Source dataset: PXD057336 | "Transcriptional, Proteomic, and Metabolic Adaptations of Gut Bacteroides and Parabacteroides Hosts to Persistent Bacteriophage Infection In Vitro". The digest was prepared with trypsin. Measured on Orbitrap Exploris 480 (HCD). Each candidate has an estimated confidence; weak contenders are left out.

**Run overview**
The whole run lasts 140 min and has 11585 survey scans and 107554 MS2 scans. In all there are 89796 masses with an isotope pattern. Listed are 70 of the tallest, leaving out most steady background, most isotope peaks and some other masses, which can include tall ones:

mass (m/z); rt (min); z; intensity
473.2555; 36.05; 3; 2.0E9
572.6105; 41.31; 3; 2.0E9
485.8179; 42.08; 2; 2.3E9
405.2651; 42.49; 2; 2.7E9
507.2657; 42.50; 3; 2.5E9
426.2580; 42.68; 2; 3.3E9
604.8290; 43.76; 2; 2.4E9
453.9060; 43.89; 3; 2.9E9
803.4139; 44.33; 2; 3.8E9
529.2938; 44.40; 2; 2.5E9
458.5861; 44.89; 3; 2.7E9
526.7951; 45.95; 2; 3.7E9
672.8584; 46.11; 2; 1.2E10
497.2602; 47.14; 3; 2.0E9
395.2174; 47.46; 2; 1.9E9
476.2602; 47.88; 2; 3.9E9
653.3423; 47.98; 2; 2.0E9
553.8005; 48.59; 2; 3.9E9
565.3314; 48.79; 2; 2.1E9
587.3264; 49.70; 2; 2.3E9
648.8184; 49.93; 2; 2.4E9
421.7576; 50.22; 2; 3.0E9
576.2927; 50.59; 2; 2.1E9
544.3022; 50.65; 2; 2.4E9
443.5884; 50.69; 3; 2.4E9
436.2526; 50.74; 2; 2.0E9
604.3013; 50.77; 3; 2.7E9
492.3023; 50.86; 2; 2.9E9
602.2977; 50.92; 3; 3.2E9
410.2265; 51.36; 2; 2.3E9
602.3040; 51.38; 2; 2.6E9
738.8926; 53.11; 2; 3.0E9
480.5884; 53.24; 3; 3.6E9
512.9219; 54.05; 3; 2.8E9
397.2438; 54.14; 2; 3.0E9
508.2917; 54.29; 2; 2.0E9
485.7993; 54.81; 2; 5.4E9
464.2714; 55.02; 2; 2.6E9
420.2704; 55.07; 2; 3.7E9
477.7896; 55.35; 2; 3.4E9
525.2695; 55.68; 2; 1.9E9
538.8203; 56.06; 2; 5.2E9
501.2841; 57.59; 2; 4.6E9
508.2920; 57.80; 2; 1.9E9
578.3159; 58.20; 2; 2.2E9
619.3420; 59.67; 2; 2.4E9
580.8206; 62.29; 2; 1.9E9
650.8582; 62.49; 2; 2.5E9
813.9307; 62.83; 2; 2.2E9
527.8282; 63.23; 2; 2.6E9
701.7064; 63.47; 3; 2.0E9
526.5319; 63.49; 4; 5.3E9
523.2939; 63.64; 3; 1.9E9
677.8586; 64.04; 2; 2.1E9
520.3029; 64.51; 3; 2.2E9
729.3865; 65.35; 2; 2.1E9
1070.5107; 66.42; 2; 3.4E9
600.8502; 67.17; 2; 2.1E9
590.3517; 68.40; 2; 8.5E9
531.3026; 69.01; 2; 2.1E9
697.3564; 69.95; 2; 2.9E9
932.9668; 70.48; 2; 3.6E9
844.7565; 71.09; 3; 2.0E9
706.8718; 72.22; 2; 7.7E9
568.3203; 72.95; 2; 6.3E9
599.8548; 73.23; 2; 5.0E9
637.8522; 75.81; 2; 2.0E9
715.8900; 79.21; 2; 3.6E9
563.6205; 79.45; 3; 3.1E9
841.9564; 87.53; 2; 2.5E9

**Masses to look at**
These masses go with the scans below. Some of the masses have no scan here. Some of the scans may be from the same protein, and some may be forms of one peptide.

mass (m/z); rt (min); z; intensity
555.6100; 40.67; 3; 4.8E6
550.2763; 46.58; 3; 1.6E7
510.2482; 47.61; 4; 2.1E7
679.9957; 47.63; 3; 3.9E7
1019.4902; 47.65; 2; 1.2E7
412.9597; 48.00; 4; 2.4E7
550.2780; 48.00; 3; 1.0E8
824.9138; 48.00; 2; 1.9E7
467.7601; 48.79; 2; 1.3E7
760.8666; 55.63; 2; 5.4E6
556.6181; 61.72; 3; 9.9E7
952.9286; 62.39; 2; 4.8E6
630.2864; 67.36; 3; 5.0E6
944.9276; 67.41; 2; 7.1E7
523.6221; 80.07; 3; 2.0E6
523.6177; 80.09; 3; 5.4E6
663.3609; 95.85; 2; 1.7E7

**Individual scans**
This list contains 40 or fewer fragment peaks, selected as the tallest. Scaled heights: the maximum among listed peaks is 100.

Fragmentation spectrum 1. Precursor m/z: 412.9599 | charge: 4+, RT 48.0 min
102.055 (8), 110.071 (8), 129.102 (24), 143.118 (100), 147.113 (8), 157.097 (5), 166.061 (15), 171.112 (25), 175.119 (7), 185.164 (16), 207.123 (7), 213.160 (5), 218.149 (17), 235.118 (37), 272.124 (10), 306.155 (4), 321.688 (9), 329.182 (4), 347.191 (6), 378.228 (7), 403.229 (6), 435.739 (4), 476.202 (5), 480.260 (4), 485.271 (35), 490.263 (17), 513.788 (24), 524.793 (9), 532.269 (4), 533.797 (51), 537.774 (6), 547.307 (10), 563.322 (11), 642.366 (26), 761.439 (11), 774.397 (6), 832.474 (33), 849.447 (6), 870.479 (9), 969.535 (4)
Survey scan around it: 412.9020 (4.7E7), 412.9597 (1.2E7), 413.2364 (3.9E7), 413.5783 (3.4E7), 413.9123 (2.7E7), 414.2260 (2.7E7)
What each peak is: [(175.12, "y1 +R"), (403.23, "y3 +ID"), (532.27, "y4 +E"), (774.40, "y6 +EI"), (480.26, "y8(2+) +GK"), (537.77, "y9(2+) +D"), (102.06, "immonium E")]
Candidate peptides:
1. KSMEVDGKEIEIDR (90%)
Likely co-fragmented peptide: AVPHATLSIEAK [z=3] - y1 147.11, b2 171.11, y2 218.15, y3 347.19, y5 547.31, y7 761.44, y8 832.47, y9 969.54

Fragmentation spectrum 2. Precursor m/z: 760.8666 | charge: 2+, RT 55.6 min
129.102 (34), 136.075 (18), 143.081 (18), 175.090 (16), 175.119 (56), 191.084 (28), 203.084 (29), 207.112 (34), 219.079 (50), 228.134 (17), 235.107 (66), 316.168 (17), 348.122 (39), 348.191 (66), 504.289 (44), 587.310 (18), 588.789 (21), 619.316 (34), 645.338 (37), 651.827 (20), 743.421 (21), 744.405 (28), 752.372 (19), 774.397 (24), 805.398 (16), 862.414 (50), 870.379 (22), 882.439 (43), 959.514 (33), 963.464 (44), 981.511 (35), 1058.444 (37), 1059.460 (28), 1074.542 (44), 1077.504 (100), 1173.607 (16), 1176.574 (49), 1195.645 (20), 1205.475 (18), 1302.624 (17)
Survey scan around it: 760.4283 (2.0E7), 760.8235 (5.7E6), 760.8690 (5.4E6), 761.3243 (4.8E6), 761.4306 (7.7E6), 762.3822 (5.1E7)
What each peak is: [(175.12, "y1 +R"), (774.40, "y6"), (959.51, "y8 +GK"), (1074.54, "y9 +D"), (1173.61, "y10 +V"), (587.31, "y10(2+)"), (651.83, "y11(2+) +E"), (219.08, "b2 +SM"), (348.12, "b3 +E"), (191.08, "a2")]
Candidate peptides:
1. SMEVDGKEIEIDR (99%)
Likely co-fragmented peptide: AMIM[Oxidation]GMSSEAGYEK [z=2] - b2 203.08, b3 316.17, y8 870.38, y10 1058.44, y11 1205.48

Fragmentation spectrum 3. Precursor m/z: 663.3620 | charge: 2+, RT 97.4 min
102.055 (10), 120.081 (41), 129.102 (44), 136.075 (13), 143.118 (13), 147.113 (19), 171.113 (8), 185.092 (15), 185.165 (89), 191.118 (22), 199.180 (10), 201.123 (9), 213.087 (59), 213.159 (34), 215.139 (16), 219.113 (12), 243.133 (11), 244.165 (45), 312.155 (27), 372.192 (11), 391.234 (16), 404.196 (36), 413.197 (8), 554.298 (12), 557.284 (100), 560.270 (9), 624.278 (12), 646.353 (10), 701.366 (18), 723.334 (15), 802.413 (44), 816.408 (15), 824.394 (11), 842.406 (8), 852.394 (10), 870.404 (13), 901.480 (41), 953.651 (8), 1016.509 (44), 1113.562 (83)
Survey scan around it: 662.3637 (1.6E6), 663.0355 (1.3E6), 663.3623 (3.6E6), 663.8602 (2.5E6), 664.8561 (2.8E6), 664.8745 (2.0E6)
What each peak is: [(147.11, "y1 +K"), (244.17, "y2 +P"), (391.23, "y3 +F"), (554.30, "y4 +Y"), (701.37, "y5 +F"), (802.41, "y6 +T"), (901.48, "y7 +V"), (1016.51, "y8 +D"), (1113.56, "y9 +P"), (557.28, "y9(2+)"), (213.16, "b2 +IV"), (129.10, "y1-H2O"), (185.17, "a2"), (185.09, "int(PD-CO)"), (201.12, "int(VT)"), (213.09, "int(PD)"), (312.16, "int(VPD)"), (560.27, "int(PDVTF)"), (723.33, "int(PDVTFY)"), (120.08, "immonium F"), (136.08, "immonium Y")]
Candidate peptides:
1. IVPDVTFYFPK (99%)

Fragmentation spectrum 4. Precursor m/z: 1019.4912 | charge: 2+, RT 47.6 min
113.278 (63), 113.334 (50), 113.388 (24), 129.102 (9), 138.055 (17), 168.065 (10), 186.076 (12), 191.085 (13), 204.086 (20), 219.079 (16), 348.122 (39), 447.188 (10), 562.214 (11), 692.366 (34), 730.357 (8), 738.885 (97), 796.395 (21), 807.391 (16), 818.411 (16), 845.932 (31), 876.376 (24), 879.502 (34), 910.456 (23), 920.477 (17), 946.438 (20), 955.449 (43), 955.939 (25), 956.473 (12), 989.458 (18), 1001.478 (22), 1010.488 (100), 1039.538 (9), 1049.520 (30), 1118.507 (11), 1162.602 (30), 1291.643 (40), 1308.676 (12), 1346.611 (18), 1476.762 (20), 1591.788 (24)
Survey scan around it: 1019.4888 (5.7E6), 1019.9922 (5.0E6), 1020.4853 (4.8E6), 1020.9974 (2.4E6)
Against scan 2, the neutral mass is about 517.25 Da heavier. The peaks in common include that scan's b2 and b3. Shifted by that mass, divided by the ion's charge: that scan's y1 to 692.37 (y6 here), y6 to 1291.64 (y11 here), y8 to 1476.76 (y13 here), y9 to 1591.79 (y14 here), y10(2+) to 845.93 (y15(2+) here).
What each peak is: [(692.37, "y6"), (807.39, "y7 +D"), (920.48, "y8 +I"), (1049.52, "y9 +E"), (1162.60, "y10 +I"), (1291.64, "y11 +E"), (1476.76, "y13 +GK"), (738.89, "y13(2+)"), (1591.79, "y14 +D"), (796.40, "y14(2+)"), (845.93, "y15(2+) +V"), (910.46, "y16(2+) +E"), (219.08, "b2 +SM"), (348.12, "b3 +E"), (447.19, "b4 +V"), (562.21, "b5 +D"), (876.38, "b8 +GKE"), (989.46, "b9 +I"), (1118.51, "b10 +E"), (1346.61, "b12 +ID"), (946.44, "b17(2+)"), (129.10, "y1-H2O"), (191.09, "a2"), (1010.49, "p-H2O(2+)")]
Candidate peptides:
1. SMEVDGKEIEIDRSNSTK (99%)

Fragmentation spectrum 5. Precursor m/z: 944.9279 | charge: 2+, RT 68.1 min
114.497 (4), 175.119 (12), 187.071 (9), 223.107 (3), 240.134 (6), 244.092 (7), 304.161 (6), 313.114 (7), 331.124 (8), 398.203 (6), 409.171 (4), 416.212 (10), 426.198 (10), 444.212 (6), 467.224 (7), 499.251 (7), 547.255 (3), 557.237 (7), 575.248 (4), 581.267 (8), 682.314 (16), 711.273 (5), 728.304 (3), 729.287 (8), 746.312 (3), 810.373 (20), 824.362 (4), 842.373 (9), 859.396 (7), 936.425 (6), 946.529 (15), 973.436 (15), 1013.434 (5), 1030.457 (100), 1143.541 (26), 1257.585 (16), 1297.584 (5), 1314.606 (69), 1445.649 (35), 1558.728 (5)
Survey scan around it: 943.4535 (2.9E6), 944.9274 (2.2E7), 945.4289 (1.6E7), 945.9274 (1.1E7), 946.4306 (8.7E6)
What each peak is: [(175.12, "y1 +R"), (304.16, "y2 +E"), (467.22, "y3 +Y"), (581.27, "y4 +N"), (682.31, "y5 +T"), (810.37, "y6 +Q"), (973.44, "y7 +Y"), (1030.46, "y8 +G"), (1143.54, "y9 +I"), (1257.59, "y10 +N"), (1314.61, "y11 +G"), (1445.65, "y12 +M"), (1558.73, "y13 +L"), (187.07, "b2 +GE"), (244.09, "b3 +G"), (331.12, "b4 +S"), (444.21, "b5 +L"), (575.25, "b6 +M"), (746.31, "b8 +GN"), (859.40, "b9 +I"), (1013.43, "y8-NH3"), (1297.58, "y11-NH3"), (313.11, "b4-H2O"), (426.20, "b5-H2O"), (557.24, "b6-H2O"), (728.30, "b8-H2O"), (729.29, "b8-NH3"), (842.37, "b9-NH3"), (416.21, "a5"), (547.26, "a6")]
Candidate peptides:
1. GEGSLMGNIGYQTNYER (99%)

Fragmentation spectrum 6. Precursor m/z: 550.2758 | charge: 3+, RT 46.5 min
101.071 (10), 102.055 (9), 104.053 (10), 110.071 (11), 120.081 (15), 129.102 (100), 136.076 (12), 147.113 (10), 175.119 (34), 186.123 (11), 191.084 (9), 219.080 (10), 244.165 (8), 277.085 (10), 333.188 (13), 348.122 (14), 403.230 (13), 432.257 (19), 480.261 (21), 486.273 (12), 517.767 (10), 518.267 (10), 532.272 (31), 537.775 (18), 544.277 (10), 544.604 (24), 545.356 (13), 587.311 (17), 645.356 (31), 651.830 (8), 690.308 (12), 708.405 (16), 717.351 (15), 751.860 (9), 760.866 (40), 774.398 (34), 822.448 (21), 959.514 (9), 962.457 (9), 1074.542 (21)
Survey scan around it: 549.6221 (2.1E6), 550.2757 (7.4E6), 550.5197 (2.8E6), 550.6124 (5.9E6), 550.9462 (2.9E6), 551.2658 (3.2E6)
The same neutral mass as scan 1, in a different charge state. Shared peaks include scan 1's y1, y3, y4, y6, y8(2+) and y9(2+).
What each peak is: [(175.12, "y1 +R"), (403.23, "y3 +ID"), (532.27, "y4 +E"), (645.36, "y5 +I"), (774.40, "y6 +E"), (959.51, "y8 +GK"), (480.26, "y8(2+)"), (1074.54, "y9 +D"), (537.78, "y9(2+)"), (587.31, "y10(2+) +V"), (651.83, "y11(2+) +E"), (717.35, "y12(2+) +M"), (760.87, "y13(2+) +S"), (690.31, "b6"), (751.86, "y13-H2O(2+)"), (544.28, "p-H2O(3+)"), (544.60, "p-NH3(3+)"), (186.12, "int(GK)"), (191.08, "int(SM-CO)"), (219.08, "int(SM)"), (348.12, "int(SME)"), (102.06, "immonium E"), (104.05, "immonium M")]
Candidate peptides:
1. KSMEVDGKEIEIDR (99%)

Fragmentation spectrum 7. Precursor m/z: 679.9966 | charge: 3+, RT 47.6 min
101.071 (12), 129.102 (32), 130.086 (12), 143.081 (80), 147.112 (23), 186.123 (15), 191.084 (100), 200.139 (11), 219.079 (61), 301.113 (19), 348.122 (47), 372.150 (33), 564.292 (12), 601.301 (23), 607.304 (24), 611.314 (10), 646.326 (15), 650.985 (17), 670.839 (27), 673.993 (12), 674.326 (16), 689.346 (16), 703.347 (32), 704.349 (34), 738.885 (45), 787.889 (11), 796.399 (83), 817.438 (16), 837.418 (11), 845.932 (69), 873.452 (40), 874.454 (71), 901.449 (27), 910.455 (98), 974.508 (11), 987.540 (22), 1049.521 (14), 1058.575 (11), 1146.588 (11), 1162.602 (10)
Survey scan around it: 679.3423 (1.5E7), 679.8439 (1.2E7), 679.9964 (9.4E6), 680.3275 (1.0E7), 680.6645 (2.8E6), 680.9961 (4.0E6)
The same neutral mass as scan 4, in a different charge state and at about the same time. Recurring here: scan 4's b2, b3, y9, y10, y13(2+), y14(2+), y15(2+) and y16(2+).
What each peak is: [(147.11, "y1 +K"), (1049.52, "y9"), (1162.60, "y10 +I"), (646.33, "y11(2+) +E"), (738.89, "y13(2+) +GK"), (796.40, "y14(2+) +D"), (845.93, "y15(2+) +V"), (564.29, "y15(3+)"), (910.46, "y16(2+) +E"), (607.30, "y16(3+)"), (650.99, "y17(3+) +M"), (219.08, "b2 +SM"), (348.12, "b3 +E"), (129.10, "y1-H2O"), (130.09, "y1-NH3"), (787.89, "y14-NH3(2+)"), (837.42, "y15-NH3(2+)"), (901.45, "y16-H2O(2+)"), (191.08, "a2"), (673.99, "p-H2O(3+)"), (674.33, "p-NH3(3+)"), (186.12, "int(GK)")]
Candidate peptides:
1. SMEVDGKEIEIDRSNSTK (90%)
Likely co-fragmented peptide: DGQAIGIGAGQQSR [z=2] - b3 301.11, b4 372.15, y7 703.35, y9 873.45

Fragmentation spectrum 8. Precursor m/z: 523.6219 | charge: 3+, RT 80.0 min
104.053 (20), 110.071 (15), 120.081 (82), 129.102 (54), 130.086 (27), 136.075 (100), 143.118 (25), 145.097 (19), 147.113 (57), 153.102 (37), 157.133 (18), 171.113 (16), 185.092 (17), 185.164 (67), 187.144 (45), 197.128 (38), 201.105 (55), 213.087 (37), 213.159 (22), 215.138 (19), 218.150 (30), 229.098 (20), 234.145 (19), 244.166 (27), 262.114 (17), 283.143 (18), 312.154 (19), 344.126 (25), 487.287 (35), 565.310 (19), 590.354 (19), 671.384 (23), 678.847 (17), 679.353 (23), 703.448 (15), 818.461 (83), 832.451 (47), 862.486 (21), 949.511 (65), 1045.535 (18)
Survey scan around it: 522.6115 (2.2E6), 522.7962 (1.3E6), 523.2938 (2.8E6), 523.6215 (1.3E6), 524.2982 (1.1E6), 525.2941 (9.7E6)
Relative to scan 3, the neutral mass is about 243.13 Da heavier. Shared peaks include that scan's b2 and y1. Shifted by that mass, divided by the ion's charge: scan 3's y2 to 487.29 (y4 here), y6 to 1045.54 (y8 here), y9(2+) to 678.85 (y11(2+) here).
What each peak is: [(147.11, "y1 +K"), (487.29, "y4 +PKD"), (1045.54, "y8"), (678.85, "y11(2+) +PDV"), (213.16, "b2 +IV"), (129.10, "y1-H2O"), (130.09, "y1-NH3"), (185.16, "a2"), (312.15, "int(VPD)"), (120.08, "immonium F"), (136.08, "immonium Y"), (679.35, "y11(2+) iso1")]
Candidate peptides:
1. IVPDVTFYFPKDK (90%)

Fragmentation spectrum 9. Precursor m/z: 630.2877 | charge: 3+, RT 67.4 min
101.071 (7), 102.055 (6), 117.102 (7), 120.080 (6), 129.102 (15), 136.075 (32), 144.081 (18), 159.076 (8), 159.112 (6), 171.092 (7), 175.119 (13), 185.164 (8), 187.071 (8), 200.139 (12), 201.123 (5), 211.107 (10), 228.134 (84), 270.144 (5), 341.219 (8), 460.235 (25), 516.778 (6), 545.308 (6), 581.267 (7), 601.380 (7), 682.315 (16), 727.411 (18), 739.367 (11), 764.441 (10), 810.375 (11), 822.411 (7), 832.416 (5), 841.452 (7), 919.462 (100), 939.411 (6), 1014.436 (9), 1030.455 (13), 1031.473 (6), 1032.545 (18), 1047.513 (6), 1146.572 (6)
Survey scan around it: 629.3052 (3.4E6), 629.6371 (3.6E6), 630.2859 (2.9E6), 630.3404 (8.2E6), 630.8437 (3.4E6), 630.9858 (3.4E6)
Same neutral mass as scan 5, in a different charge state. Shared peaks include scan 5's b2, y1, y4, y5, y6 and y8.
What each peak is: [(175.12, "y1 +R"), (581.27, "y4 +NYE"), (682.32, "y5 +T"), (810.38, "y6 +Q"), (1030.46, "y8 +GY"), (187.07, "b2 +GE"), (159.08, "a2"), (101.07, "immonium Q"), (102.06, "immonium E"), (136.08, "immonium Y")]
Candidate peptides:
1. GEGSLMGNIGYQTNYER (90%)
Likely co-fragmented peptide: VQIPGYQDALR [z=2] - b2 228.13, b3 341.22, y7 822.41, y8 919.46, y9 1032.55

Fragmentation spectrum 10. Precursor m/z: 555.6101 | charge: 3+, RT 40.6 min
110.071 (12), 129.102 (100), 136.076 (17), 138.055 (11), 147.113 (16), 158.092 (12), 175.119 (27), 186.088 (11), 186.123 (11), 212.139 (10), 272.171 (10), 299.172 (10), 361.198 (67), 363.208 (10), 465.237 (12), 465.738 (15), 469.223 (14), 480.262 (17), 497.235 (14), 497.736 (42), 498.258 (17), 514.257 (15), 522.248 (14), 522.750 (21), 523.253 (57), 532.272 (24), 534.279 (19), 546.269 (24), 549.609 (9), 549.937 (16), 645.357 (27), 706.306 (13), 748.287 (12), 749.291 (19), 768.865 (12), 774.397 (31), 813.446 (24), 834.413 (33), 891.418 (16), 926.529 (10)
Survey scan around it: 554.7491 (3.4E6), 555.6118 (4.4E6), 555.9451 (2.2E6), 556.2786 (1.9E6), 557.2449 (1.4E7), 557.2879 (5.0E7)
Relative to scan 1, the neutral mass is about 16.00 Da heavier. The peaks in common include scan 1's y1, y4, y6 and y8(2+).
What each peak is: [(175.12, "y1 +R"), (532.27, "y4 +EID"), (645.36, "y5 +I"), (774.40, "y6 +E"), (480.26, "y8(2+) +GK"), (768.87, "y13(2+)"), (706.31, "b6"), (891.42, "b8 +GK"), (158.09, "y1-NH3"), (514.26, "y4-H2O"), (299.17, "b3-CH4SO"), (534.28, "p-CH4SO(3+)"), (549.61, "p-H2O(3+)"), (549.94, "p-NH3(3+)")]
Candidate peptides:
1. KSM[Oxidation]EVDGKEIEIDR (90%)

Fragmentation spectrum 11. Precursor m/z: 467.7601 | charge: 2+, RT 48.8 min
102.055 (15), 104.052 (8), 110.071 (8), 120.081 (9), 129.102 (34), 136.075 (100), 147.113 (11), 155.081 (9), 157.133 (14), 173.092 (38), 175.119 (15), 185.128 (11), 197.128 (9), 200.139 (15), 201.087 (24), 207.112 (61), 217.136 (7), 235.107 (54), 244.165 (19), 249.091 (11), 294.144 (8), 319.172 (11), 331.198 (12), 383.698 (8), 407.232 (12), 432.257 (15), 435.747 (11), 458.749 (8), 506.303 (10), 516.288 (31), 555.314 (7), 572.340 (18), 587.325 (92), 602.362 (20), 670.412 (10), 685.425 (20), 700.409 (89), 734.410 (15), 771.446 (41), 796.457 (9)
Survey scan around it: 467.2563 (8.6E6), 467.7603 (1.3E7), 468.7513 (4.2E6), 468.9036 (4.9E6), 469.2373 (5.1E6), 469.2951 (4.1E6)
What each peak is: [(175.12, "y1 +R"), (516.29, "y4 +NNL"), (587.33, "y5 +A"), (700.41, "y6 +I"), (771.45, "y7 +A"), (235.11, "b2 +YA"), (207.11, "a2"), (458.75, "p-H2O(2+)"), (157.13, "int(AI-CO)"), (185.13, "int(AI)"), (136.08, "immonium Y")]
Candidate peptides:
1. YAIANNLR (99%)

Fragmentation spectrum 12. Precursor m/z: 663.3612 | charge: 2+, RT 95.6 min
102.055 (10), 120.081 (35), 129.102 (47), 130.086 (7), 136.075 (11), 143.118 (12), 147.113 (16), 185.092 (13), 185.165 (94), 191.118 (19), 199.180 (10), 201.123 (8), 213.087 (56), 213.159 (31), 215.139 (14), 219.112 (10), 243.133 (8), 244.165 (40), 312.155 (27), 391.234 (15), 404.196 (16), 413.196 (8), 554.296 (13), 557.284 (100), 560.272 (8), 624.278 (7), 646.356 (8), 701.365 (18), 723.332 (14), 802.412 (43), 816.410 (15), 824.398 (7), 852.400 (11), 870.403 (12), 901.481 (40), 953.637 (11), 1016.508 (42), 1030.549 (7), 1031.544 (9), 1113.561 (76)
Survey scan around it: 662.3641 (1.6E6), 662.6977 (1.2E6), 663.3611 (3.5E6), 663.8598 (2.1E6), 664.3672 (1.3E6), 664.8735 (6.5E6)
Same precursor as scan 3, but 2 min earlier. Recurring here: scan 3's y3, y4, y5, y6, y7, y8, y9 and y9(2+).
What each peak is: [(147.11, "y1 +K"), (244.17, "y2 +P"), (391.23, "y3 +F"), (554.30, "y4 +Y"), (701.37, "y5 +F"), (802.41, "y6 +T"), (901.48, "y7 +V"), (1016.51, "y8 +D"), (1113.56, "y9 +P"), (557.28, "y9(2+)"), (213.16, "b2 +IV"), (129.10, "y1-H2O"), (130.09, "y1-NH3"), (185.17, "a2"), (185.09, "int(PD-CO)"), (201.12, "int(VT)"), (213.09, "int(PD)"), (312.16, "int(VPD)"), (560.27, "int(PDVTF)"), (723.33, "int(PDVTFY)"), (120.08, "immonium F"), (136.08, "immonium Y")]
Candidate peptides:
1. IVPDVTFYFPK (99%)

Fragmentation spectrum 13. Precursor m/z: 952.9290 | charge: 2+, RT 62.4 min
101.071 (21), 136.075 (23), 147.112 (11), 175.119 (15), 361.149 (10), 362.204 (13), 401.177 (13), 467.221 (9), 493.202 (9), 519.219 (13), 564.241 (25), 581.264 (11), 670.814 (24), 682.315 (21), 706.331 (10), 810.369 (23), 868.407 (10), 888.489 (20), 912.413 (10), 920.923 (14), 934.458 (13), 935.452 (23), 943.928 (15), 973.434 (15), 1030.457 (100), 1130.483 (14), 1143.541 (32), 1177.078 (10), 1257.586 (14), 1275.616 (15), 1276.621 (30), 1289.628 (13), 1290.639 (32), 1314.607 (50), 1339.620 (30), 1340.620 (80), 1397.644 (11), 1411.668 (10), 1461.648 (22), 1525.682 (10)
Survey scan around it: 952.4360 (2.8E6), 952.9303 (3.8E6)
Relative to scan 9, the neutral mass is about 16.00 Da heavier. Recurring here: that scan's y1, y4, y5, y6 and y8.
What each peak is: [(175.12, "y1 +R"), (467.22, "y3 +YE"), (581.26, "y4 +N"), (682.32, "y5 +T"), (810.37, "y6 +Q"), (973.43, "y7 +Y"), (1030.46, "y8 +G"), (1143.54, "y9 +I"), (1257.59, "y10 +N"), (1314.61, "y11 +G"), (1461.65, "y12 +M[Oxidation]"), (564.24, "y4-NH3"), (1397.64, "y12-CH4SO"), (920.92, "p-CH4SO(2+)"), (943.93, "p-H2O(2+)"), (101.07, "immonium Q"), (136.08, "immonium Y")]
Candidate peptides:
1. GEGSLM[Oxidation]GNIGYQTNYER (99%)

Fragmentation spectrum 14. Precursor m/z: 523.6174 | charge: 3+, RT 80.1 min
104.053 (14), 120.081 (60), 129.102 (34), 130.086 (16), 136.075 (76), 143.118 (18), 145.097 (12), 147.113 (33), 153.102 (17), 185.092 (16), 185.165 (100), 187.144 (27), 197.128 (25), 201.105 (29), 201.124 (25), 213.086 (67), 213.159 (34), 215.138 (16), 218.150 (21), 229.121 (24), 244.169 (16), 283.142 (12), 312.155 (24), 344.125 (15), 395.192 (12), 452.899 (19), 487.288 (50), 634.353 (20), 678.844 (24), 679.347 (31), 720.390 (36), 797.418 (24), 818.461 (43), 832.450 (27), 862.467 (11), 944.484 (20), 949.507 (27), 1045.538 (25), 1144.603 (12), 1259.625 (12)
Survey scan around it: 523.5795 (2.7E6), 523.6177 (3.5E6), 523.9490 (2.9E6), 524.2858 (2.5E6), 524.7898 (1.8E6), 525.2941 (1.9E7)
Same precursor as scan 8 and at about the same time. The peaks in common include that scan's b2, y1, y4, y8 and y11(2+).
What each peak is: [(147.11, "y1 +K"), (487.29, "y4 +PKD"), (634.35, "y5 +F"), (797.42, "y6 +Y"), (944.48, "y7 +F"), (1045.54, "y8 +T"), (1144.60, "y9 +V"), (1259.63, "y10 +D"), (678.84, "y11(2+) +P"), (452.90, "y11(3+)"), (213.16, "b2 +IV"), (129.10, "y1-H2O"), (130.09, "y1-NH3"), (185.17, "a2"), (185.09, "int(PD-CO)"), (197.13, "int(VP)"), (201.12, "int(VT)"), (213.09, "int(PD)"), (312.16, "int(VPD)"), (120.08, "immonium F"), (136.08, "immonium Y"), (679.35, "y11(2+) iso1")]
Candidate peptides:
1. IVPDVTFYFPKDK (99%)

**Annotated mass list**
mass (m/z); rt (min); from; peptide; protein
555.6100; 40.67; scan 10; KSM[Oxidation]EVDGKEIEIDR; Porin family protein (A0A3E4KXZ2)
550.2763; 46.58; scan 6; KSMEVDGKEIEIDR; Porin family protein (A0A3E4KXZ2)
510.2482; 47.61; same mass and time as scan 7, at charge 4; SMEVDGKEIEIDRSNSTK; Porin family protein (A0A3E4KXZ2)
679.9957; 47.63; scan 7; SMEVDGKEIEIDRSNSTK; Porin family protein (A0A3E4KXZ2)
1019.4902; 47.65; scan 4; SMEVDGKEIEIDRSNSTK; Porin family protein (A0A3E4KXZ2)
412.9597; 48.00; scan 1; KSMEVDGKEIEIDR; Porin family protein (A0A3E4KXZ2)
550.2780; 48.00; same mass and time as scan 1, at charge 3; KSMEVDGKEIEIDR; Porin family protein (A0A3E4KXZ2)
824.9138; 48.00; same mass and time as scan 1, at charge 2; KSMEVDGKEIEIDR; Porin family protein (A0A3E4KXZ2)
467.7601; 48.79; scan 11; YAIANNLR; Porin family protein (A0A3E4KXZ2)
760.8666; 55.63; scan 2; SMEVDGKEIEIDR; Porin family protein (A0A3E4KXZ2)
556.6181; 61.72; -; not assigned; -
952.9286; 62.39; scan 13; GEGSLM[Oxidation]GNIGYQTNYER; Porin family protein (A0A3E4KXZ2)
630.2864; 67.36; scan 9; GEGSLMGNIGYQTNYER; Porin family protein (A0A3E4KXZ2)
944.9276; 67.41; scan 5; GEGSLMGNIGYQTNYER; Porin family protein (A0A3E4KXZ2)
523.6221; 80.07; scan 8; IVPDVTFYFPKDK; Porin family protein (A0A3E4KXZ2)
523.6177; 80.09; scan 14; IVPDVTFYFPKDK; Porin family protein (A0A3E4KXZ2)
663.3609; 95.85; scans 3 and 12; IVPDVTFYFPK; Porin family protein (A0A3E4KXZ2)

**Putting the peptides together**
- Scans 1, 2, 3, 4, 5, 6, 7, 8, 9, 10, 11, 12, 13 and 14: 7 peptides of Porin family protein (DWX27_03710, A0A3E4KXZ2, Bacteroides intestinalis). These scans cover residues 24-40, 49-69 and 110-128 of its 171 residues.